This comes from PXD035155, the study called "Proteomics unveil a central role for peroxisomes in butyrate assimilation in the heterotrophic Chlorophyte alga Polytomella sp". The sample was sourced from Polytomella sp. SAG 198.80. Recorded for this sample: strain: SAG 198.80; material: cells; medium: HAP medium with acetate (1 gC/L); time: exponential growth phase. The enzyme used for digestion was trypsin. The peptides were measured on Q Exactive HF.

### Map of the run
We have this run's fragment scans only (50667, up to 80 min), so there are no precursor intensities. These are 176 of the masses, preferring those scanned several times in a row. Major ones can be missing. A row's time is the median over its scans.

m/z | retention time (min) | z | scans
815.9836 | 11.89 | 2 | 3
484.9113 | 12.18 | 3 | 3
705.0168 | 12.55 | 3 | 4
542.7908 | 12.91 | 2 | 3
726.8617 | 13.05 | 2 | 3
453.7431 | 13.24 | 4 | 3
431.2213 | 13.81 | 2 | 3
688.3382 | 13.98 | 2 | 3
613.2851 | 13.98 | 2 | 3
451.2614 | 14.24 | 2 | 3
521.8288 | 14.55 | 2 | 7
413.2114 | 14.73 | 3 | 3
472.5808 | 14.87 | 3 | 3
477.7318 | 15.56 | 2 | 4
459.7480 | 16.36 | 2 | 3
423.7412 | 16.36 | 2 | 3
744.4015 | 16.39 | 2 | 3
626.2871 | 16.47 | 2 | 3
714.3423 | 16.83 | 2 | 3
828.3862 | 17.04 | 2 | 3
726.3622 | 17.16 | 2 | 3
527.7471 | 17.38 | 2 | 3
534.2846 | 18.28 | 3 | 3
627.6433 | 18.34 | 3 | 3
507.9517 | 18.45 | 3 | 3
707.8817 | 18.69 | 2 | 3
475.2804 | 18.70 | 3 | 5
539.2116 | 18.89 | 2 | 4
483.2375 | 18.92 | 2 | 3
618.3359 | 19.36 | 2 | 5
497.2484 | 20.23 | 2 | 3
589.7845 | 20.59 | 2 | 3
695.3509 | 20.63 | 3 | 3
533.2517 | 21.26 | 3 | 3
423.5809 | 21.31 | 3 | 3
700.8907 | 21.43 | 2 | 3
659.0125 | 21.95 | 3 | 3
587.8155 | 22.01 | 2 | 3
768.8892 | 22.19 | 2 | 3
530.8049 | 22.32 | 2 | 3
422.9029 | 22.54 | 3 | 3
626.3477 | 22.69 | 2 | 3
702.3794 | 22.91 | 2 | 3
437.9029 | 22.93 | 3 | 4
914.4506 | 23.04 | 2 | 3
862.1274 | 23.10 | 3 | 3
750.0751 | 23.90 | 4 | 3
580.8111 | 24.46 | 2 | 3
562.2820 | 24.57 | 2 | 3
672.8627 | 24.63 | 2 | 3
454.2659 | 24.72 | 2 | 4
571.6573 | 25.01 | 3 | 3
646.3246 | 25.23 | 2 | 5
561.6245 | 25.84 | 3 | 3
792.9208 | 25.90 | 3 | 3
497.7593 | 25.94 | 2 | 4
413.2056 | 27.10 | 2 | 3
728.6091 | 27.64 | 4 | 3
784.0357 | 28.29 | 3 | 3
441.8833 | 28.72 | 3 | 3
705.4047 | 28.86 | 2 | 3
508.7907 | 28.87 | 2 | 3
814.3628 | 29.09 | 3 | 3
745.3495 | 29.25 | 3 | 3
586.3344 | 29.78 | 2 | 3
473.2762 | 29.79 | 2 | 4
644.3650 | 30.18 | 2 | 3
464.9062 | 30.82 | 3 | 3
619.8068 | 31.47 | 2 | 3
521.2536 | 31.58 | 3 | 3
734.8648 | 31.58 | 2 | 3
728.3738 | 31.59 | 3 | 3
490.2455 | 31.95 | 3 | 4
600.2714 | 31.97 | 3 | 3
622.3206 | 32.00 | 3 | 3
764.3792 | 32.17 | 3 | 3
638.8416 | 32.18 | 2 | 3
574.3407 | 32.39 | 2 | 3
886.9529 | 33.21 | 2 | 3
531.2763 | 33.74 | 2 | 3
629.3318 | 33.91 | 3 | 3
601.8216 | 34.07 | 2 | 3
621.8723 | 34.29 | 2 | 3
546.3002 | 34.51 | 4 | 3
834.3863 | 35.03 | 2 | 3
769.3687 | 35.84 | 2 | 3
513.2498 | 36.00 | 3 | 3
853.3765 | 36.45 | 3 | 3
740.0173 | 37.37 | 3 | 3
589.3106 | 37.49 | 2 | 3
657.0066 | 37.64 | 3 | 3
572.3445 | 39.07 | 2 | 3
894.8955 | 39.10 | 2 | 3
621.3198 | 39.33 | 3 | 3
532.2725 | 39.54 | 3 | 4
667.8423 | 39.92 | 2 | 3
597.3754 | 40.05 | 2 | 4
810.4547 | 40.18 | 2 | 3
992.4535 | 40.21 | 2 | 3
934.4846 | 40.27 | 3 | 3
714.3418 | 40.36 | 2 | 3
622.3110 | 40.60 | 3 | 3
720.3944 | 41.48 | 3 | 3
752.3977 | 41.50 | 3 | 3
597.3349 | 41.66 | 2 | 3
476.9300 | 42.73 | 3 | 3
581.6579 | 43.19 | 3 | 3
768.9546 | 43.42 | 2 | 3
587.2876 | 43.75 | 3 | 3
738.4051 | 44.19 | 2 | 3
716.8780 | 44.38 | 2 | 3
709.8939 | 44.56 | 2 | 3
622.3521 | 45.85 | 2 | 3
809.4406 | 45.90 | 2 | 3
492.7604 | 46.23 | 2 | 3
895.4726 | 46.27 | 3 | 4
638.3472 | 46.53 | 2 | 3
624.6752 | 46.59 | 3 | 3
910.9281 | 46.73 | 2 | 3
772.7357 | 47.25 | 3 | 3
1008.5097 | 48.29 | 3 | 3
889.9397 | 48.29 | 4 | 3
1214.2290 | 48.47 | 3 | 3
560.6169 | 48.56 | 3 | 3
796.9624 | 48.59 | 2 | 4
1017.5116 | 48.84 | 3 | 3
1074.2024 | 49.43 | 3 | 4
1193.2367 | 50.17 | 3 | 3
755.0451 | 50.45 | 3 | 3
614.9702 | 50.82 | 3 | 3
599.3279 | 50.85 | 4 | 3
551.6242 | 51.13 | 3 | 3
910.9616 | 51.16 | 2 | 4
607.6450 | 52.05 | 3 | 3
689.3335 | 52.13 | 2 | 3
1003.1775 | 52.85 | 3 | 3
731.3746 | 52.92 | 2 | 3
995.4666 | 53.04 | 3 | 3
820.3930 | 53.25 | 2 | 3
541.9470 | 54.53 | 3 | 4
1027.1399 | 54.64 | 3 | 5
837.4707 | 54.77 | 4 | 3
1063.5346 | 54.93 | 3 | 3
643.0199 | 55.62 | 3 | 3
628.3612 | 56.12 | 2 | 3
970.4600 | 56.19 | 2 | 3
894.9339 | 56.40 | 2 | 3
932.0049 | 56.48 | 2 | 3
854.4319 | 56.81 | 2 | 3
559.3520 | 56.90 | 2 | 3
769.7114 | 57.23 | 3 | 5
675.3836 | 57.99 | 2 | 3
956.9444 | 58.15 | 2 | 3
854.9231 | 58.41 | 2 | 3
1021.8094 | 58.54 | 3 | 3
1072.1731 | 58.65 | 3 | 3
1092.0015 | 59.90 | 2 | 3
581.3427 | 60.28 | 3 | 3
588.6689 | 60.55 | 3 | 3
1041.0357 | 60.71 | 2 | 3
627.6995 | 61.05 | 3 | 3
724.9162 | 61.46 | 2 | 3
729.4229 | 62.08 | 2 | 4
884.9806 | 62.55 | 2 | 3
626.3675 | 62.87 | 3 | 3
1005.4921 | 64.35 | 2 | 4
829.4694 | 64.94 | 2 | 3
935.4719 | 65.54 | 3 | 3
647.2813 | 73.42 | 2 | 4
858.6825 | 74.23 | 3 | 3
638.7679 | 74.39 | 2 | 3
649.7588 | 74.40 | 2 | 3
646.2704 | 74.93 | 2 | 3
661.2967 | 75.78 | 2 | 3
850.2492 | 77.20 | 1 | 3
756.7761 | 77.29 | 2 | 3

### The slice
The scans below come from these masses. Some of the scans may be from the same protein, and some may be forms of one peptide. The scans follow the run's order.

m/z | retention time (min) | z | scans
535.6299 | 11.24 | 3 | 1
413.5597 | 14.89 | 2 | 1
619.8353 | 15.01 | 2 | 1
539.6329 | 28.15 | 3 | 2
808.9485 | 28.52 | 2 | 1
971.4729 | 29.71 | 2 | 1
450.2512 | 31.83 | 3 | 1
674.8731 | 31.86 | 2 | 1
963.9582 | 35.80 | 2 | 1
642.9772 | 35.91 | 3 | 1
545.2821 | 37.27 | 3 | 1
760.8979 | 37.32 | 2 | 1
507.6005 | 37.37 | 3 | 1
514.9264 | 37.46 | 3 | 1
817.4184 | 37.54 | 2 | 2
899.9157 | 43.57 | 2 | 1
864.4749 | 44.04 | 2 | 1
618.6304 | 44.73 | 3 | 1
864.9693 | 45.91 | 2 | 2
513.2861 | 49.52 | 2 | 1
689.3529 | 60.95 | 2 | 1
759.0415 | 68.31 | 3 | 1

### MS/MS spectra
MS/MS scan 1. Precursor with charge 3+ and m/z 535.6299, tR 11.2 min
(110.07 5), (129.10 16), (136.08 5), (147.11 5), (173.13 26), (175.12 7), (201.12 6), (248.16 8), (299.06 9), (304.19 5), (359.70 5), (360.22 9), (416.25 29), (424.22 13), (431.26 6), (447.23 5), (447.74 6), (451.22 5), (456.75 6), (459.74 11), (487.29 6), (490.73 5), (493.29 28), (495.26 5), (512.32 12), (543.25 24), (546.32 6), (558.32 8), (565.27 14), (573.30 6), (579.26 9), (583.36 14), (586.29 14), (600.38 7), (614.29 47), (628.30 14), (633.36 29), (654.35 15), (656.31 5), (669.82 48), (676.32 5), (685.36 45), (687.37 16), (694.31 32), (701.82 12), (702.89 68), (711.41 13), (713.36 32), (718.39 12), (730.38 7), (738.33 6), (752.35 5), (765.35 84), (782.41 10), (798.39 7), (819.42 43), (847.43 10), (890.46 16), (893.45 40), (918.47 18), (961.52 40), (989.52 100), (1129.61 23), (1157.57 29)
Assignments: 702.89 [y14++]; 416.25 [y4]; 173.13 [a2]; 129.10 [y1-H2O]; 687.37 [y7]; 654.35 [y13++]; 558.32 [y6]; 248.16 [y2]; 201.12 [b2]; 487.29 [y5]; 447.74 [y9-H2O++]; 456.75 [y9++]; 147.11 [y1]
Possible identities:
  SLPARPAPQEAAPATK | 99%
Source protein: SRP54-type proteins GTP-binding domain-containing protein (PPAR00522_LOCUS16690, A0A7S0V9Z3, Polytomella parva)
Likely interfering peptide: GRAEEAVKAENFER (3+, m/z 535.94): 175.12 [y1]; 543.25 [b5]; 614.29 [b6]; 694.31 [y5]; 713.36 [b7]; 765.35 [y6]; 893.45 [y7]

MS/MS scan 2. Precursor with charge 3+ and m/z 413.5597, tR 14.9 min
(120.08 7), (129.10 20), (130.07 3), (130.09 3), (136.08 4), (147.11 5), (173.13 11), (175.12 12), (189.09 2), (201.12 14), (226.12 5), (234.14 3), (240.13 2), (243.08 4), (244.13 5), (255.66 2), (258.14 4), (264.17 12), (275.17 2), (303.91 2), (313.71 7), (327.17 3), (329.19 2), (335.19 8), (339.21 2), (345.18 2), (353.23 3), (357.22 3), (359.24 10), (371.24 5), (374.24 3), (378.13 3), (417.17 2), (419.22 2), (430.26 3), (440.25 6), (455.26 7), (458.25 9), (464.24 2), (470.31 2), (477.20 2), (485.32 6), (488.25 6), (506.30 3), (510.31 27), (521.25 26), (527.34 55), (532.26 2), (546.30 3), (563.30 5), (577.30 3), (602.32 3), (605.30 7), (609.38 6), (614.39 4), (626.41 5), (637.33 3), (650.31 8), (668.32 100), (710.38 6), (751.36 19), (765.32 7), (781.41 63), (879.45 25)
Assignments: 668.32 [y6]; 781.41 [y7]; 521.25 [y5]; 129.10 [y1-H2O]; 335.19 [y3]; 650.31 [y6-H2O]; 120.08 [Imm-F]; 455.26 [y8++]; 440.25 [b4-H2O]; 563.30 [y10++]; 147.11 [y1]; 244.13 [int(DK)]; 234.14 [y2]; 357.22 [int(DKI)]; 327.17 [int(TDK-H2O)]; 130.09 [y1-NH3]; 345.18 [int(TDK)]; 464.24 [y4]; 189.09 [int(TS)]
Possible identities:
  ITDKIFGETSK | 99%
Source protein: Phosphoglucomutase (A6XGS3, Polytomella parva)

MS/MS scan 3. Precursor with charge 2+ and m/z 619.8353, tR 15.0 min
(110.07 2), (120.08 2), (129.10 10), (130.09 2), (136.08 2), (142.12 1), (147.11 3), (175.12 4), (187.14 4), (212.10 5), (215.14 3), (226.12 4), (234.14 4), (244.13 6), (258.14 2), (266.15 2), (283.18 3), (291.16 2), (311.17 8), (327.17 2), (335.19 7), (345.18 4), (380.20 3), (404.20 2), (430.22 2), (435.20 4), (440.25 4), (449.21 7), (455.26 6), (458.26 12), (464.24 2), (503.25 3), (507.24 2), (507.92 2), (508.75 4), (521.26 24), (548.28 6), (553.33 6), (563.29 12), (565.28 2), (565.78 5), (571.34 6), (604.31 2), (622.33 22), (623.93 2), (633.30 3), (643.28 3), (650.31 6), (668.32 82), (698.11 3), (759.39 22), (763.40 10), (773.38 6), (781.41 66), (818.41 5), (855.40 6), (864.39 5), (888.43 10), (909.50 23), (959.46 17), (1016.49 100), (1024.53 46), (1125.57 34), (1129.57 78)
The same neutral mass as scan 2, at another charge and at about the same time. Shared peaks include that scan's y2, y3, y4, y5, y6, y7, y8++ and y10++.
Assignments: 668.32 [y6]; 781.41 [y7]; 1024.53 [y9]; 1125.57 [y10]; 521.26 [y5]; 909.50 [y8]; 458.26 [b4]; 563.29 [y10++]; 129.10 [y1-H2O]; 763.40 [y7-H2O]; 335.19 [y3]; 553.33 [b5-H2O]; 244.13 [int(DK)]; 650.31 [y6-H2O]; 455.26 [y8++]; 571.34 [b5]; 187.14 [a2]; 234.14 [y2]; 345.18 [int(TDK)]; 440.25 [b4-H2O]; 503.25 [y5-H2O]; 147.11 [y1]; 215.14 [b2]; 327.17 [int(TDK-H2O)]; 464.24 [y4]; 130.09 [y1-NH3]; 120.08 [Imm-F]
Possible identities:
  ITDKIFGETSK | 99%
Source protein: Phosphoglucomutase (A6XGS3, Polytomella parva)

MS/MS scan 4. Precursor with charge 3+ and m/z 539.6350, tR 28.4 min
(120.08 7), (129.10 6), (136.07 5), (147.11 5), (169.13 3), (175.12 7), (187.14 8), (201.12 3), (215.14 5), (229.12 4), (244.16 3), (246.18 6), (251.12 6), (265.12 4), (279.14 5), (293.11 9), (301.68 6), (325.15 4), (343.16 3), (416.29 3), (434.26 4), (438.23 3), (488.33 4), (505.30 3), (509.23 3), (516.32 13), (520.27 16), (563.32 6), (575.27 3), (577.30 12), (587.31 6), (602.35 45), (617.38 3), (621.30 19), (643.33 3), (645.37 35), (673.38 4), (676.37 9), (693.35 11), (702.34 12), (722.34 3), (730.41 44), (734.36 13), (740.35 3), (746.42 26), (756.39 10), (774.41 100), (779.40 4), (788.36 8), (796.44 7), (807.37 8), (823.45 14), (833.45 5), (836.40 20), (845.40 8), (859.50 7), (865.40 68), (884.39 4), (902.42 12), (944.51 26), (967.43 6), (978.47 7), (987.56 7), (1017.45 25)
Assignments: 774.41 [b6]; 602.35 [y6]; 730.41 [y8]; 645.37 [b5]; 746.42 [a6]; 944.51 [b8]; 516.32 [b4]; 756.39 [b6-H2O]; 120.08 [Imm-F]; 129.10 [y1-H2O]; 301.68 [y6++]; 147.11 [y1]; 229.12 [int(VE)]; 434.26 [y4]; 673.38 [y7]; 617.38 [a5]; 343.16 [int(PASS)]; 201.12 [int(SI)]; 505.30 [y5]
Possible identities:
  RIFVEELGAPASSIK | 99%
Source protein: Phosphoglucomutase (A6XGS3, Polytomella parva)

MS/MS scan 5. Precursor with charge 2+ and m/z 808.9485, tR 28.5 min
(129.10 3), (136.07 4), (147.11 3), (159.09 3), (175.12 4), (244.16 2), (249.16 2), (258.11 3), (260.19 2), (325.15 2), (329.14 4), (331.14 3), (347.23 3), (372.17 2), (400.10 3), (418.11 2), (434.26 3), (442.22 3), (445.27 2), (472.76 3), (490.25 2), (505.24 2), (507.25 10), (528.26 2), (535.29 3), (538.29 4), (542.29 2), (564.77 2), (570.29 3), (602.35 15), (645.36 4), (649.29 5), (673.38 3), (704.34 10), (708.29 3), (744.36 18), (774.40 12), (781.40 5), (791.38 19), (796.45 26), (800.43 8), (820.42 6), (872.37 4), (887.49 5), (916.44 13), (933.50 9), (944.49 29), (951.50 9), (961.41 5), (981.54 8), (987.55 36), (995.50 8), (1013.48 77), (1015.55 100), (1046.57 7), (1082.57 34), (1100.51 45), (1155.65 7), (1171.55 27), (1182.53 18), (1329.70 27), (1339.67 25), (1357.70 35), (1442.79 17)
Same neutral mass as scan 4, in a different charge state and at about the same time. Recurring here: that scan's b5, b6, y1, y4, y6 and y7.
Assignments: 1015.55 [b9]; 987.55 [a9]; 1357.70 [b13]; 1329.70 [y13-H2O]; 1339.67 [b13-H2O]; 1442.79 [y14-H2O]; 602.35 [y6]; 774.40 [b6]; 800.43 [prec-NH3++]; 887.49 [b7]; 645.36 [b5]; 129.10 [y1-H2O]; 147.11 [y1]; 347.23 [y3]; 673.38 [y7]; 434.26 [y4]; 472.76 [b8++]; 260.19 [y2]; 542.29 [y11-H2O++]
Possible identities:
  RIFVEELGAPASSIK | 99%
Source protein: Phosphoglucomutase (A6XGS3, Polytomella parva)

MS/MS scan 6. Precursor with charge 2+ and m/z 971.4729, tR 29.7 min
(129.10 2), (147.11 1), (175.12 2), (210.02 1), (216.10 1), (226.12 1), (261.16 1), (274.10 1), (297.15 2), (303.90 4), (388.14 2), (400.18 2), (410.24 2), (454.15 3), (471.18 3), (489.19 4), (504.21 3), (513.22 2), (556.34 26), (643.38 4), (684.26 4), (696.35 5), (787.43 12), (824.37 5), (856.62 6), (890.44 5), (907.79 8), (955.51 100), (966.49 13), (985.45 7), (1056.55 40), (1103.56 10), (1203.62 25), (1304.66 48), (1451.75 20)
Assignments: 955.51 [y10]; 1304.66 [y13]; 1056.55 [y11]; 556.34 [y5]; 1203.62 [y12]; 1451.75 [y14]; 787.43 [y8]; 643.38 [y6]; 489.19 [b5]; 471.18 [b5-H2O]; 410.24 [int(PQAL)]; 400.18 [int(PASGS)]; 297.15 [int(PQA)]; 388.14 [b4]; 129.10 [y1-H2O]; 147.11 [y1]; 216.10 [int(NT)]; 226.12 [int(PQ)]; 274.10 [b3]
Possible identities:
  SGENTFTFTPASGSPQALK selected as M+2 | 99%
Source protein: SRP54-type proteins GTP-binding domain-containing protein (PPAR00522_LOCUS16690, A0A7S0V9Z3, Polytomella parva)

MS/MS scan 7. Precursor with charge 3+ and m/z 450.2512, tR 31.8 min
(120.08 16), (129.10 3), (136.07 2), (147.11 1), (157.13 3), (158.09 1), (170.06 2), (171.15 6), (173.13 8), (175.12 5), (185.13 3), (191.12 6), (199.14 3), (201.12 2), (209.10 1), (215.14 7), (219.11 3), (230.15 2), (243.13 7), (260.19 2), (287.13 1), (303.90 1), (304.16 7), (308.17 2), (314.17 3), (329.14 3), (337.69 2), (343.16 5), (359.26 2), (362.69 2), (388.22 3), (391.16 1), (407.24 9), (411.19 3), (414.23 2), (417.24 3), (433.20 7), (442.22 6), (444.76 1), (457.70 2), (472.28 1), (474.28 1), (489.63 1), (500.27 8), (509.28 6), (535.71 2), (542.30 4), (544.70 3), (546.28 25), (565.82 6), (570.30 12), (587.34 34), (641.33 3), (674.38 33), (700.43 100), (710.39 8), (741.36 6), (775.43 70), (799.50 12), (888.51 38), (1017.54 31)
Assignments: 775.43 [y6]; 888.51 [y7]; 674.38 [y5]; 1017.54 [y8]; 546.28 [y4]; 120.08 [Imm-F]; 500.27 [y8-H2O++]; 304.16 [y2]; 433.20 [y3]; 243.13 [int(LE)]; 215.14 [int(IT)]; 509.28 [y8++]; 565.82 [y9++]; 191.12 [a2]; 175.12 [y1]; 219.11 [b2]; 388.22 [y6++]; 185.13 [int(AL)]; 314.17 [int(ALE)]; 157.13 [int(AL-CO)]; 337.69 [y5++]; 230.15 [int(TK)]; 444.76 [y7++]; 158.09 [y1-NH3]; 287.13 [y2-NH3]
Possible identities:
  FALEITKLEER | 99%
Source protein: Uncharacterized protein (PPAR00522_LOCUS16029, A0A6U0XHU4, Polytomella parva)
Likely interfering peptide: VVLGILER (2+, m/z 449.79): 199.14 [b2]; 417.24 [y3]; 587.34 [y5]; 700.43 [y6]; 799.50 [y7]

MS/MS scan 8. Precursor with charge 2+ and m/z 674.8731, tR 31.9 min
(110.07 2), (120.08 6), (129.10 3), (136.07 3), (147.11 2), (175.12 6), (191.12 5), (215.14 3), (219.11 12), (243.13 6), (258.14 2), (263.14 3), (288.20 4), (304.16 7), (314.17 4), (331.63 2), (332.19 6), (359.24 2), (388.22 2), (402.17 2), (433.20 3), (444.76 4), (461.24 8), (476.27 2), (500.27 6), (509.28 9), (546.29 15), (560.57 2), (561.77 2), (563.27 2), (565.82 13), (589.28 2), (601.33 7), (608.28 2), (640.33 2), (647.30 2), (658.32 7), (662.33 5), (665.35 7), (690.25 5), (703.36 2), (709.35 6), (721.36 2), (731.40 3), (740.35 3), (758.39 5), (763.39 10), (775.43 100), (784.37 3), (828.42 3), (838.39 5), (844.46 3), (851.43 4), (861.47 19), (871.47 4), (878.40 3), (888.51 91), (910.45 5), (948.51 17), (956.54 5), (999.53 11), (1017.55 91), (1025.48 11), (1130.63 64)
Same neutral mass as scan 7, at another charge and at about the same time. The peaks in common include scan 7's y4, y6, y6++, y7, y7++, y8, y8++ and y9++.
Assignments: 775.43 [y6]; 1017.55 [y8]; 888.51 [y7]; 1130.63 [y9]; 546.29 [y4]; 565.82 [y9++]; 219.11 [b2]; 509.28 [y8++]; 461.24 [b4]; 304.16 [y2]; 601.33 [y10++]; 175.12 [y1]; 243.13 [int(LE)]; 332.19 [b3]; 500.27 [y8-H2O++]; 120.08 [Imm-F]; 191.12 [a2]; 444.76 [y7++]; 314.17 [int(ALE)]; 871.47 [y7-NH3]; 215.14 [int(IT)]; 433.20 [y3]; 388.22 [y6++]
Possible identities:
  FALEITKLEER | 99%
Source protein: Uncharacterized protein (PPAR00522_LOCUS16029, A0A6U0XHU4, Polytomella parva)

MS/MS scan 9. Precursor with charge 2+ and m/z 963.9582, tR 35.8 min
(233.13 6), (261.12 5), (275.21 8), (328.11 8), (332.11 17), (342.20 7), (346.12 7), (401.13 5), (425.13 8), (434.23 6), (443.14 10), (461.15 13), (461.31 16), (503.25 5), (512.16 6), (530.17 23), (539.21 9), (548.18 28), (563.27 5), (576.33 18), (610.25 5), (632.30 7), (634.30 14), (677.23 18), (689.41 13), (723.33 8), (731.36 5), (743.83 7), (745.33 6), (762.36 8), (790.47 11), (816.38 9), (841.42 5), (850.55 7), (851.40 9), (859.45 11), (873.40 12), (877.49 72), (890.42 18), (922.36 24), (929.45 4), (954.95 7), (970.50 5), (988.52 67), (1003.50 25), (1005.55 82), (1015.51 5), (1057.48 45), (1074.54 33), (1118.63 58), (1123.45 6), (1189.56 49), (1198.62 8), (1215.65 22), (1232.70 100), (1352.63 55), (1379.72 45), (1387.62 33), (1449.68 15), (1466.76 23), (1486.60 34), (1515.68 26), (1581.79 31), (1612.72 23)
Assignments: 1005.55 [y9]; 877.49 [y8]; 988.52 [y9-NH3]; 1118.63 [y10]; 1581.79 [y14]; 548.18 [b5]; 922.36 [b8]; 530.17 [b5-H2O]; 1466.76 [y13]; 1215.65 [y11-NH3]; 677.23 [b6-H2O]; 576.33 [y5]; 332.11 [int(SED)]; 461.31 [y4]; 461.15 [b4]; 689.41 [y6]; 790.47 [y7]; 443.14 [b4-H2O]; 328.11 [b3-H2O]; 275.21 [y2]; 346.12 [b3]; 954.95 [prec-H2O++]
Possible identities:
  (+42.01)-SSEDSFNIQSTIDSVKK | 99%
Source protein: Uncharacterized protein (PPAR00522_LOCUS16029, A0A6U0XHU4, Polytomella parva)

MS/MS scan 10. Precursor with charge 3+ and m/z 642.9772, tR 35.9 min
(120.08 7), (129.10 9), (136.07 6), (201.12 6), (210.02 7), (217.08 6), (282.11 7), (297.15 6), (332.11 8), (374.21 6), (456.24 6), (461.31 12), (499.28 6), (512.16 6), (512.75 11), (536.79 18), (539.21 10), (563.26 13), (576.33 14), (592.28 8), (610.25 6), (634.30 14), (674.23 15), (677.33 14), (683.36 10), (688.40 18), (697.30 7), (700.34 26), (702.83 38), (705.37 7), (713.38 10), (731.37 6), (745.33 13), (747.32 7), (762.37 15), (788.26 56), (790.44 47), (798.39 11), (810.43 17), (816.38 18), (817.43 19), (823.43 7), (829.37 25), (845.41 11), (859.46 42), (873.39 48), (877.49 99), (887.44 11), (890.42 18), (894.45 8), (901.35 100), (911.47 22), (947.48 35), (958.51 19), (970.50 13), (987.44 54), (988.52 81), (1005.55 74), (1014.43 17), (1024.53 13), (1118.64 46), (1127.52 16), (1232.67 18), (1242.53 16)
The same neutral mass as scan 9, in a different charge state and at about the same time. The peaks in common include scan 9's y4, y5, y8, y9 and y10.
Assignments: 877.49 [y8]; 988.52 [y9-NH3]; 1005.55 [y9]; 1118.64 [y10]; 1232.67 [y11]; 576.33 [y5]; 461.31 [y4]; 129.10 [y1-H2O]; 120.08 [Imm-F]; 217.08 [b2]
Possible identities:
  (+42.01)-SSEDSFNIQSTIDSVKK | 90%
Source protein: Uncharacterized protein (PPAR00522_LOCUS16029, A0A6U0XHU4, Polytomella parva)

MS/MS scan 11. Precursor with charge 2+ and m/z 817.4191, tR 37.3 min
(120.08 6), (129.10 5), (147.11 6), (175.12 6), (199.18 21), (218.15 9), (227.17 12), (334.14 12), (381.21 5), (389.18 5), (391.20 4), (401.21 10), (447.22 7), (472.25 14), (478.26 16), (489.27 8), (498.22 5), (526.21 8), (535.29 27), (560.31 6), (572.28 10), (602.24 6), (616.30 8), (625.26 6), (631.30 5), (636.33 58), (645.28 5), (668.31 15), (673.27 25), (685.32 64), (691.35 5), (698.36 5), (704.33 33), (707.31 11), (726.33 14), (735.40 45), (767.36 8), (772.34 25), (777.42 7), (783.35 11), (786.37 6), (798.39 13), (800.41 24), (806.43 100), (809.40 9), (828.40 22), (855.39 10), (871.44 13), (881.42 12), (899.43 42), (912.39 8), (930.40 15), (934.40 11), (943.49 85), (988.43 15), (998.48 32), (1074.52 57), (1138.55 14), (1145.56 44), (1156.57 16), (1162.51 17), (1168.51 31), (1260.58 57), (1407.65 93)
Assignments: 806.43 [y8]; 1407.65 [y13]; 943.49 [y9]; 636.33 [y6]; 1260.58 [y12]; 1074.52 [y10]; 735.40 [y7]; 1145.56 [y11]; 899.43 [b8]; 704.33 [y13++]; 535.29 [y5]; 800.41 [a7]; 828.40 [b7]; 199.18 [a2]; 1156.57 [b11]; 478.26 [y4]; 1138.55 [b11-H2O]; 472.25 [y9++]; 334.14 [int(FDA)]; 881.42 [b8-H2O]; 227.17 [b2]; 218.15 [y2]; 489.27 [b4]; 447.22 [int(IFDA)]; 560.31 [b5]; 120.08 [Imm-F]; 147.11 [y1]; 389.18 [int(GPYA)]; 129.10 [y1-H2O]; 381.21 [y3]; 691.35 [b6]
Possible identities:
  LIFDAMHAVTGPYAK | 99%
Source protein: Phosphoglucomutase (A6XGS3, Polytomella parva)

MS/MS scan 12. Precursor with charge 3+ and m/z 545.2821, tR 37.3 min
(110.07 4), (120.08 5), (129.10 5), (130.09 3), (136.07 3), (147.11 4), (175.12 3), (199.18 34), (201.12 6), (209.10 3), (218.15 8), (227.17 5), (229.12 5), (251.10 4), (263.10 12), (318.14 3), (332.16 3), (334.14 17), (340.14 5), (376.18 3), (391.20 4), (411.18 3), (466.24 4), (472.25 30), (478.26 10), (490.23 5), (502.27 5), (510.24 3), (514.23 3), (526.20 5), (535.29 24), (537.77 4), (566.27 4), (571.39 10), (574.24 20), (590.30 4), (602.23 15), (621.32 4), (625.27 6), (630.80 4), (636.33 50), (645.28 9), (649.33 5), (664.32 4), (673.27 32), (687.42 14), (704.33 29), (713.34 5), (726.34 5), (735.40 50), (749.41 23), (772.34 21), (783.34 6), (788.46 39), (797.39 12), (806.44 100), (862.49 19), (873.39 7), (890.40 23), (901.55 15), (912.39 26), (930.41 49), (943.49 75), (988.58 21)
Same neutral mass as scan 11, in a different charge state and at about the same time. Recurring here: scan 11's y4, y5, y6, y7, y8, y9, y9++ and y13++.
Assignments: 806.44 [y8]; 943.49 [y9]; 636.33 [y6]; 735.40 [y7]; 199.18 [a2]; 472.25 [y9++]; 704.33 [y13++]; 535.29 [y5]; 334.14 [int(FDA)]; 263.10 [int(FD)]; 478.26 [y4]; 218.15 [y2]; 201.12 [y2-NH3]; 120.08 [Imm-F]; 129.10 [y1-H2O]; 227.17 [b2]; 340.14 [int(AMH)]; 630.80 [y12++]; 147.11 [y1]; 110.07 [Imm-H]; 537.77 [y10++]; 209.10 [int(HA)]; 411.18 [int(AMHA)]; 332.16 [int(PYA)]; 318.14 [int(GPY)]; 376.18 [int(IFD)]; 130.09 [y1-NH3]; 136.07 [Imm-Y]
Possible identities:
  LIFDAMHAVTGPYAK | 99%
Source protein: Phosphoglucomutase (A6XGS3, Polytomella parva)

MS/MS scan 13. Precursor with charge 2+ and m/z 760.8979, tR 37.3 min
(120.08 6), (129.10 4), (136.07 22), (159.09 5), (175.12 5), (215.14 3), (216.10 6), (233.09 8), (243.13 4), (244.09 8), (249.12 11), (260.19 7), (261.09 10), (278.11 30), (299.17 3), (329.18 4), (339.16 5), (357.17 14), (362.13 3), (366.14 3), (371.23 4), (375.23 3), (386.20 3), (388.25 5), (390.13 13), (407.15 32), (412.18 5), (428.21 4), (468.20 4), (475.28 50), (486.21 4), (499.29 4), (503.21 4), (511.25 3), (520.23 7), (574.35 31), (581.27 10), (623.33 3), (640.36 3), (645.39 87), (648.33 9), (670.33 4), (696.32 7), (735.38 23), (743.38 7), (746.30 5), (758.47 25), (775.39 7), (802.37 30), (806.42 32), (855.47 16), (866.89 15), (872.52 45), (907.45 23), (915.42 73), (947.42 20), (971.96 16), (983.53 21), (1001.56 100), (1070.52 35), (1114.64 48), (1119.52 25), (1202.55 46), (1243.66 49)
Assignments: 1001.56 [y9]; 645.39 [y6]; 475.28 [y4]; 1114.64 [y10]; 872.52 [y8]; 407.15 [b3]; 574.35 [y5]; 278.11 [b2]; 758.47 [y7]; 136.07 [Imm-Y]; 357.17 [int(NEL)]; 390.13 [b3-NH3]; 261.09 [b2-NH3]; 244.09 [int(NE)]; 520.23 [b4]; 260.19 [y2]; 216.10 [int(SQ)]; 339.16 [int(NEL-H2O)]; 746.30 [b6-NH3]; 388.25 [y3]; 428.21 [int(ENIA)]; 503.21 [b4-NH3]; 329.18 [int(SQL)]; 486.21 [int(NELE)]; 371.23 [y3-NH3]; 129.10 [y1-H2O]; 243.13 [int(EL)]; 386.20 [int(AVSQ)]; 299.17 [int(NIA)]; 215.14 [int(EL-CO)]
Possible identities:
  YNELENIAVSQLK | 99%
Source protein: Uncharacterized protein (PPAR00522_LOCUS16029, A0A6U0XHU4, Polytomella parva)

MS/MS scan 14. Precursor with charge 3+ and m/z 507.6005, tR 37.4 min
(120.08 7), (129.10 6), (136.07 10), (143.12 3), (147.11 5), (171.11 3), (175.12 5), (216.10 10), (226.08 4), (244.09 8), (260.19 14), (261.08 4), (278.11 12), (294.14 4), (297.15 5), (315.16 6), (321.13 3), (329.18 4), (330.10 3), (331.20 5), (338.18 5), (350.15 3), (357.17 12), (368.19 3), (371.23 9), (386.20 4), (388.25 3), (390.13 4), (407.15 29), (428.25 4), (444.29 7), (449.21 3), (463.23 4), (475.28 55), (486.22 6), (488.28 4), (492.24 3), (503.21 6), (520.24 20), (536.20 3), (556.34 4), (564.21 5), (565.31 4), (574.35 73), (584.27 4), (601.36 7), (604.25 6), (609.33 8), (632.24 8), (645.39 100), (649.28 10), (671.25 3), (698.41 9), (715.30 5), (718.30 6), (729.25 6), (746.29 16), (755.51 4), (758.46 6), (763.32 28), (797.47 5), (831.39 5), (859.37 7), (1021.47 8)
The same neutral mass as scan 13, at another charge and at about the same time. Shared peaks include scan 13's b3, b4, y2, y3, y4, y5, y6 and y7.
Assignments: 645.39 [y6]; 574.35 [y5]; 475.28 [y4]; 407.15 [b3]; 763.32 [b6]; 520.24 [b4]; 746.29 [b6-NH3]; 260.19 [y2]; 278.11 [b2]; 357.17 [int(NEL)]; 136.07 [Imm-Y]; 216.10 [int(SQ)]; 649.28 [b5]; 371.23 [y3-NH3]; 244.09 [int(NE)]; 859.37 [b7-NH3]; 315.16 [int(VSQ)]; 486.22 [int(NELE)]; 758.46 [y7]; 129.10 [y1-H2O]; 503.21 [b4-NH3]; 297.15 [int(VSQ-H2O)]; 147.11 [y1]; 390.13 [b3-NH3]; 329.18 [int(SQL)]; 556.34 [y5-H2O]; 386.20 [int(AVSQ)]; 261.08 [b2-NH3]; 428.25 [y8-NH3++]; 226.08 [int(NE-H2O)]; 492.24 [a4]; 171.11 [int(AV)]; 388.25 [y3]; 143.12 [int(AV-CO)]
Possible identities:
  YNELENIAVSQLK | 99%
Source protein: Uncharacterized protein (PPAR00522_LOCUS16029, A0A6U0XHU4, Polytomella parva)

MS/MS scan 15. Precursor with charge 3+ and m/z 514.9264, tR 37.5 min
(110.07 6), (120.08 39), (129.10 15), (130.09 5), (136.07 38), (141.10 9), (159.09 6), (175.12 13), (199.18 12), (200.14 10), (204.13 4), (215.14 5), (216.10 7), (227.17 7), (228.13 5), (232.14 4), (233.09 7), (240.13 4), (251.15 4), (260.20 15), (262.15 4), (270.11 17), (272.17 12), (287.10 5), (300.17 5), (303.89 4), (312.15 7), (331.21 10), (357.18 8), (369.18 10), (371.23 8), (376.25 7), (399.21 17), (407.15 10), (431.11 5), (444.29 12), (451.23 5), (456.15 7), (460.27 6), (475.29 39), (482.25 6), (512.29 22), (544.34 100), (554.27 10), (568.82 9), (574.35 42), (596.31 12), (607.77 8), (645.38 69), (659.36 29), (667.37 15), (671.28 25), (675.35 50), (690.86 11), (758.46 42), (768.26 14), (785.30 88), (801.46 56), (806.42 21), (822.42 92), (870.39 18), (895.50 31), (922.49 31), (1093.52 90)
Compared with scan 13, the neutral mass is about 21.98 Da heavier. Recurring here: scan 13's b3, y2, y4, y5 and y6.
Assignments: 785.30 [b6]; 645.38 [y6]; 574.35 [y5]; 475.29 [y4]; 136.07 [Imm-Y]; 671.28 [b5]; 129.10 [y1-H2O]; 260.20 [y2]; 407.15 [b3]; 568.82 [y10++]; 357.18 [int(NEL)]; 371.23 [y3-NH3]; 130.09 [y1-NH3]
Possible identities:
  YNELENIAVSQLK with a sodium ion in place of a proton (+21.982 Da) (unlocalised) | 90%
Source protein: Uncharacterized protein (PPAR00522_LOCUS16029, A0A6U0XHU4, Polytomella parva)

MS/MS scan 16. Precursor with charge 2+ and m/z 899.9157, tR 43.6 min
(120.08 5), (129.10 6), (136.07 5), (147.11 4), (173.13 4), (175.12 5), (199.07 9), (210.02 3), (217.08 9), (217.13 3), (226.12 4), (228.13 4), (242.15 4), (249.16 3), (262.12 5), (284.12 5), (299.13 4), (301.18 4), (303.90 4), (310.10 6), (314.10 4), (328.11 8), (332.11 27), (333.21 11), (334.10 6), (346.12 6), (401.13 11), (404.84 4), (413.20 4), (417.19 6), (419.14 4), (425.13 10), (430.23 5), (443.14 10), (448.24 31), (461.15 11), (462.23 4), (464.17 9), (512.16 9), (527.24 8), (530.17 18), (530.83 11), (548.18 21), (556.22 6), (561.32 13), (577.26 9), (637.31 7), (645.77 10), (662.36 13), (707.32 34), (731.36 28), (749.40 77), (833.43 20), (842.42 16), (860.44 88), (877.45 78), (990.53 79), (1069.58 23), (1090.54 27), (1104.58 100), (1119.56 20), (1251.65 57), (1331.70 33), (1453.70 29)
Compared with scan 9, the neutral mass is about 128.09 Da lighter. Shared peaks include scan 9's b3, b4 and b5. Shifted by that mass: that scan's y4 to 333.21 (y3 here), y5 to 448.24 (y4 here), y6 to 561.32 (y5 here), y8 to 749.40 (y7 here), y9 to 877.45 (y8 here).
Assignments: 1104.58 [y10]; 860.44 [y8-NH3]; 877.45 [y8]; 749.40 [y7]; 1251.65 [y11]; 448.24 [y4]; 1453.70 [y13]; 332.11 [int(SED)]; 548.18 [b5]; 530.17 [b5-H2O]; 662.36 [y6]; 561.32 [y5]; 461.15 [b4]; 333.21 [y3]; 443.14 [b4-H2O]; 199.07 [b2-H2O]; 217.08 [b2]; 464.17 [int(DSFN)]; 328.11 [b3-H2O]; 417.19 [int(STID)]; 346.12 [b3]; 129.10 [y1-H2O]; 430.23 [y4-H2O]; 120.08 [Imm-F]; 262.12 [int(FN)]; 228.13 [int(NI)]; 147.11 [y1]; 314.10 [int(SED-H2O)]; 242.15 [int(IQ)]; 419.14 [int(SEDS)]
Possible identities:
  (+42.01)-SSEDSFNIQSTIDSVK | 99%
Source protein: Uncharacterized protein (PPAR00522_LOCUS16029, A0A6U0XHU4, Polytomella parva)

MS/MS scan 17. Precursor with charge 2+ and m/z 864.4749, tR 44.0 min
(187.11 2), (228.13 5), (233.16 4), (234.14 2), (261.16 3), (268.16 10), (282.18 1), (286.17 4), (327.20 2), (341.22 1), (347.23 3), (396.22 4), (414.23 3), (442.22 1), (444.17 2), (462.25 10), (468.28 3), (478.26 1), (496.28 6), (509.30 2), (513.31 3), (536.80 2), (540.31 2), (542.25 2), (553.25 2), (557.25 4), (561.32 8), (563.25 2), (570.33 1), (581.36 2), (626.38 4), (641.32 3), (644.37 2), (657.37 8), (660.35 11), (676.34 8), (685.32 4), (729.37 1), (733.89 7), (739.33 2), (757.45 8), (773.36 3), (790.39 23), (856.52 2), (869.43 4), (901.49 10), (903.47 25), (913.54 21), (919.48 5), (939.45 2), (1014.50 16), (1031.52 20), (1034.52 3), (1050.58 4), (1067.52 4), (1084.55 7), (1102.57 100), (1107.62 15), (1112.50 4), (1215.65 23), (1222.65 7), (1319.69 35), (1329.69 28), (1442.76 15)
Assignments: 1102.57 [y10]; 1329.69 [y12]; 903.47 [y8]; 790.39 [y7]; 1215.65 [y11]; 1031.52 [y9]; 1014.50 [y9-NH3]; 1442.76 [y13]; 462.25 [y4]; 268.16 [b3-H2O]; 676.34 [y6]; 561.32 [y5]; 1084.55 [y10-H2O]; 496.28 [b5-NH3]; 228.13 [int(LN)]; 626.38 [b6]; 286.17 [b3]; 347.23 [y3]; 513.31 [b5]; 414.23 [int(SVLN)]; 773.36 [y7-NH3]; 327.20 [int(VLN)]; 444.17 [int(NDVD)]; 187.11 [b2]; 234.14 [y2]; 442.22 [int(INDV)]; 341.22 [int(LNI)]
Possible identities:
  VSVLNIAQINDVDLSK | 99%
Source protein: Phosphoglucomutase (A6XGS3, Polytomella parva)

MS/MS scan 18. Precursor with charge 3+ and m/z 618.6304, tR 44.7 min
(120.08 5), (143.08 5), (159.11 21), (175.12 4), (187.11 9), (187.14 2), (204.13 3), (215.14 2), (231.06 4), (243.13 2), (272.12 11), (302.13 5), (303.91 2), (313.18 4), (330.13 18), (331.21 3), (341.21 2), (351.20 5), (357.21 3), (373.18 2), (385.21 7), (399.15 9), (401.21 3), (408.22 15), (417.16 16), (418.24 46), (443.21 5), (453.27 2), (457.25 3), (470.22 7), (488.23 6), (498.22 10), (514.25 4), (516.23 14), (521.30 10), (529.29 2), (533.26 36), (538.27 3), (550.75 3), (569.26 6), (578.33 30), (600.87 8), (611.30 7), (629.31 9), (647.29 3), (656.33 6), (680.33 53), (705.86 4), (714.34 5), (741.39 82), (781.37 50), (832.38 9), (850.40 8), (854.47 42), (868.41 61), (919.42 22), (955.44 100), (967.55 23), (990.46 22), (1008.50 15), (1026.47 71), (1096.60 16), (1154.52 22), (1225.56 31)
Assignments: 955.44 [y9]; 1026.47 [y10]; 868.41 [y8]; 680.33 [y6]; 781.37 [y7]; 418.24 [y4]; 533.26 [y5]; 1225.56 [y12]; 1154.52 [y11]; 159.11 [a2]; 330.13 [int(VDD)]; 417.16 [b4]; 516.23 [b5]; 498.22 [b5-H2O]; 629.31 [b6]; 399.15 [b4-H2O]; 187.11 [b2]; 850.40 [y8-H2O]; 611.30 [b6-H2O]; 488.23 [a5]; 569.26 [y11-NH3++]; 302.13 [b3]; 443.21 [int(DDVI)]; 120.08 [Imm-F]; 175.12 [y1]; 313.18 [int(IAQ)]; 231.06 [int(DD)]; 401.21 [y4-NH3]; 331.21 [y3]
Possible identities:
  SVDDVIAQASSTFDSGVR | 99%
Source protein: Uncharacterized protein (PPAR00522_LOCUS16029, A0A6U0XHU4, Polytomella parva)

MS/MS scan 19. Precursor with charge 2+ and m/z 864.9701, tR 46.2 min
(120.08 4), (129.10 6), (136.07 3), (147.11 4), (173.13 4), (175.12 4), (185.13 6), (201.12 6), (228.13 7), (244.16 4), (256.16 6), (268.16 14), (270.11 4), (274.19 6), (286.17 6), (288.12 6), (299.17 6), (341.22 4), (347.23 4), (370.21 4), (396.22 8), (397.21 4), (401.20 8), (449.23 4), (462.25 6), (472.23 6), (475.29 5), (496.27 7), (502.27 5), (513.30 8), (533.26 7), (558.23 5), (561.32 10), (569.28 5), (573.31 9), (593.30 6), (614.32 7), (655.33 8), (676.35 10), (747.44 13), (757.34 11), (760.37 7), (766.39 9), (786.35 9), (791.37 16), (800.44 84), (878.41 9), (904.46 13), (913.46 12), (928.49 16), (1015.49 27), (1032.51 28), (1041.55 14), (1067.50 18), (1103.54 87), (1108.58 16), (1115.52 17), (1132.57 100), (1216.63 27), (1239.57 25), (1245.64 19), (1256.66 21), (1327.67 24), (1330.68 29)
Relative to scan 17, this peptide measures about 0.99 Da heavier. Recurring here: scan 17's b3, b5, y3, y4, y5 and y6. Shifted by that mass: scan 17's y7 to 791.37, y8 to 904.46, y9 to 1032.51, y10 to 1103.54, y11 to 1216.63.
Assignments: 1103.54 [y10]; 1330.68 [y12]; 1032.51 [y9]; 1216.63 [y11]; 1015.49 [y9-NH3]; 791.37 [y7]; 268.16 [b3-H2O]; 904.46 [y8]; 676.35 [y6]; 561.32 [y5]; 513.30 [b5]; 496.27 [b5-NH3]; 462.25 [y4]; 286.17 [b3]; 299.17 [int(NIA)]; 129.10 [y1-H2O]; 341.22 [int(LNI)]; 347.23 [y3]; 147.11 [y1]
Possible identities:
  VSVLNIAQIN(+0.98)DVDLSK | 99%
Source protein: Phosphoglucomutase (A6XGS3, Polytomella parva)

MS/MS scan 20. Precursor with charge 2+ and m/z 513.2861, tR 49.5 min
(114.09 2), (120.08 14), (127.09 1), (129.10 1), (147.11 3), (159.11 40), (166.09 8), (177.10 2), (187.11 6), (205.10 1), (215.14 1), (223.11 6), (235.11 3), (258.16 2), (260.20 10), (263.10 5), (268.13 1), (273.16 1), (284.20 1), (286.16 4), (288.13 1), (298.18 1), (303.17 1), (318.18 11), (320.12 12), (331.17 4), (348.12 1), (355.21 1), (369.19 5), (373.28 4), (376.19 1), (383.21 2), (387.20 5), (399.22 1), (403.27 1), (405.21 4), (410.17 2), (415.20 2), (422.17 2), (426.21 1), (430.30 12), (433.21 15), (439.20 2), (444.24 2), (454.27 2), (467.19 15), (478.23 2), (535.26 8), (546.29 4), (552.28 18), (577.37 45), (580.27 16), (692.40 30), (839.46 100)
Assignments: 839.46 [y7]; 577.37 [y5]; 159.11 [a2]; 692.40 [y6]; 433.21 [int(DFGL)]; 467.19 [int(FDFG)]; 120.08 [Imm-F]; 430.30 [y4]; 320.12 [int(DFG)]; 318.18 [int(FGL)]; 260.20 [y2]; 187.11 [b2]; 263.10 [int(FD)]; 373.28 [y3]; 235.11 [int(FD-CO)]; 147.11 [y1]; 177.10 [int(FG-CO)]; 410.17 [int(FDF)]; 129.10 [y1-H2O]; 205.10 [int(FG)]; 284.20 [int(GLL)]
Possible identities:
  SVFDFGLLK | 99%
Source protein: Phosphoglucomutase (A6XGS3, Polytomella parva)

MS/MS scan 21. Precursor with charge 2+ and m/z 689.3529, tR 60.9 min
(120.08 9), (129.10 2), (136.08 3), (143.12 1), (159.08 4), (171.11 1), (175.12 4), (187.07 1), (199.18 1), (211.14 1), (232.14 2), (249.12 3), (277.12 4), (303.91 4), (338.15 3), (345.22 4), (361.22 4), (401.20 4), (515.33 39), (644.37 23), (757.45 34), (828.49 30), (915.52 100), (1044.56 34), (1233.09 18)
Assignments: 915.52 [y9]; 515.33 [y5]; 1044.56 [y10]; 757.45 [y7]; 828.49 [y8]; 644.37 [y6]; 120.08 [Imm-F]; 277.12 [int(FE)]; 401.20 [int(ESAL)]; 345.22 [y3]; 175.12 [y1]; 249.12 [int(FE-CO)]; 232.14 [y2]; 187.07 [b2]; 143.12 [int(GI-CO)]; 171.11 [int(GI)]
Possible identities:
  DAFESALEGILGR | 99%
Source protein: SRP54-type proteins GTP-binding domain-containing protein (PPAR00522_LOCUS16690, A0A7S0V9Z3, Polytomella parva)

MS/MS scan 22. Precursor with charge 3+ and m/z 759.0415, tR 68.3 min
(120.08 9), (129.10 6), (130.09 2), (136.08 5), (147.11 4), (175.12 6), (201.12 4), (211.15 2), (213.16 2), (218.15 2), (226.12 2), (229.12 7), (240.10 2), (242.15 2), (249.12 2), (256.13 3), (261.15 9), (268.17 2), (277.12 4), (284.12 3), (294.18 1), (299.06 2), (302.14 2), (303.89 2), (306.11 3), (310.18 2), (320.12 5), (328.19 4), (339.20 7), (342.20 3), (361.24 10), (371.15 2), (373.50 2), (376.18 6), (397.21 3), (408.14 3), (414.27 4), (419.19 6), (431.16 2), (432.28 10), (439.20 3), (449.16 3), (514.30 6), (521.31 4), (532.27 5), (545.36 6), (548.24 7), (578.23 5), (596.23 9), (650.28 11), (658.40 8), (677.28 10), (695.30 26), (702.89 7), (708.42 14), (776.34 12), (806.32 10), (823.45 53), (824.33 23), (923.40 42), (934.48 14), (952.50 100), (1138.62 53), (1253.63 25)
Assignments: 952.50 [y8]; 823.45 [y7]; 923.40 [b8]; 695.30 [b6]; 1253.63 [y11]; 824.33 [b7]; 708.42 [y6]; 934.48 [y8-H2O]; 432.28 [y4]; 361.24 [y3]; 806.32 [b7-H2O]; 596.23 [b5]; 120.08 [Imm-F]; 229.12 [int(EV)]; 545.36 [y5]; 376.18 [int(FEV)]; 129.10 [y1-H2O]; 320.12 [b3]; 136.08 [Imm-Y]; 578.23 [b5-H2O]; 414.27 [y4-H2O]; 147.11 [y1]; 201.12 [int(EV-CO)]; 328.19 [int(VEV)]; 277.12 [int(FE)]; 408.14 [int(EDY)]; 284.12 [int(VDS-H2O)]; 310.18 [int(VEV-H2O)]; 249.12 [int(FE-CO)]; 130.09 [y1-NH3]; 302.14 [int(VDS)]
Possible identities:
  FGDFEVEVVDSVEDYLATLK | 99%
Source protein: Phosphoglucomutase (A6XGS3, Polytomella parva)

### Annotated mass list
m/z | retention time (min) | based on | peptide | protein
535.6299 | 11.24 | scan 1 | SLPARPAPQEAAPATK | SRP54-type proteins GTP-binding domain-containing protein (A0A7S0V9Z3)
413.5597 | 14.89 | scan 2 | ITDKIFGETSK | Phosphoglucomutase (A6XGS3)
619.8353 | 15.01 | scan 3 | ITDKIFGETSK | Phosphoglucomutase (A6XGS3)
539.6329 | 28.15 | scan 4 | RIFVEELGAPASSIK | Phosphoglucomutase (A6XGS3)
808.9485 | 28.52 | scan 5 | RIFVEELGAPASSIK | Phosphoglucomutase (A6XGS3)
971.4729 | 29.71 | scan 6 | SGENTFTFTPASGSPQALK selected as M+2 | SRP54-type proteins GTP-binding domain-containing protein (A0A7S0V9Z3)
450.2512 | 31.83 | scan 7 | FALEITKLEER | Uncharacterized protein (A0A6U0XHU4)
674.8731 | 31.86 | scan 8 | FALEITKLEER | Uncharacterized protein (A0A6U0XHU4)
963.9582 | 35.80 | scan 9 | (+42.01)-SSEDSFNIQSTIDSVKK | Uncharacterized protein (A0A6U0XHU4)
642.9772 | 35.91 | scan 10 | (+42.01)-SSEDSFNIQSTIDSVKK | Uncharacterized protein (A0A6U0XHU4)
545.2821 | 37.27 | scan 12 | LIFDAMHAVTGPYAK | Phosphoglucomutase (A6XGS3)
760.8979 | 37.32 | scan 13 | YNELENIAVSQLK | Uncharacterized protein (A0A6U0XHU4)
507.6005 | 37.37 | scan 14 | YNELENIAVSQLK | Uncharacterized protein (A0A6U0XHU4)
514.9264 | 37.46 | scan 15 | YNELENIAVSQLK + a sodium ion in place of a proton (+21.982 Da) (site open) | Uncharacterized protein (A0A6U0XHU4)
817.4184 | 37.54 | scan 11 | LIFDAMHAVTGPYAK | Phosphoglucomutase (A6XGS3)
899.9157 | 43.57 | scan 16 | (+42.01)-SSEDSFNIQSTIDSVK | Uncharacterized protein (A0A6U0XHU4)
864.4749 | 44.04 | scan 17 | VSVLNIAQINDVDLSK | Phosphoglucomutase (A6XGS3)
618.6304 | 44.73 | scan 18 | SVDDVIAQASSTFDSGVR | Uncharacterized protein (A0A6U0XHU4)
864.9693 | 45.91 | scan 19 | VSVLNIAQIN(+0.98)DVDLSK | Phosphoglucomutase (A6XGS3)
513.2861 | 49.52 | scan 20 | SVFDFGLLK | Phosphoglucomutase (A6XGS3)
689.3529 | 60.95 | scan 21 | DAFESALEGILGR | SRP54-type proteins GTP-binding domain-containing protein (A0A7S0V9Z3)
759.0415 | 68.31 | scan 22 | FGDFEVEVVDSVEDYLATLK | Phosphoglucomutase (A6XGS3)

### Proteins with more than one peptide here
- Scans 1, 6 and 21: 3 peptides of SRP54-type proteins GTP-binding domain-containing protein (PPAR00522_LOCUS16690, A0A7S0V9Z3, Polytomella parva). These scans cover residues 44-62, 132-147 and 466-478 of its 644 residues.
- Scans 2, 3, 4, 5, 11, 12, 17, 19, 20 and 22: 6 peptides of Phosphoglucomutase (A6XGS3, Polytomella parva). These scans cover residues 34-60, 66-94 and 104-133 of its 167 residues.
- Scans 7, 8, 9, 10, 13, 14, 15, 16 and 18: 5 peptides of Uncharacterized protein (PPAR00522_LOCUS16029, A0A6U0XHU4, Polytomella parva). These scans cover residues 2-36, 78-90 and 154-164 of its 249 residues.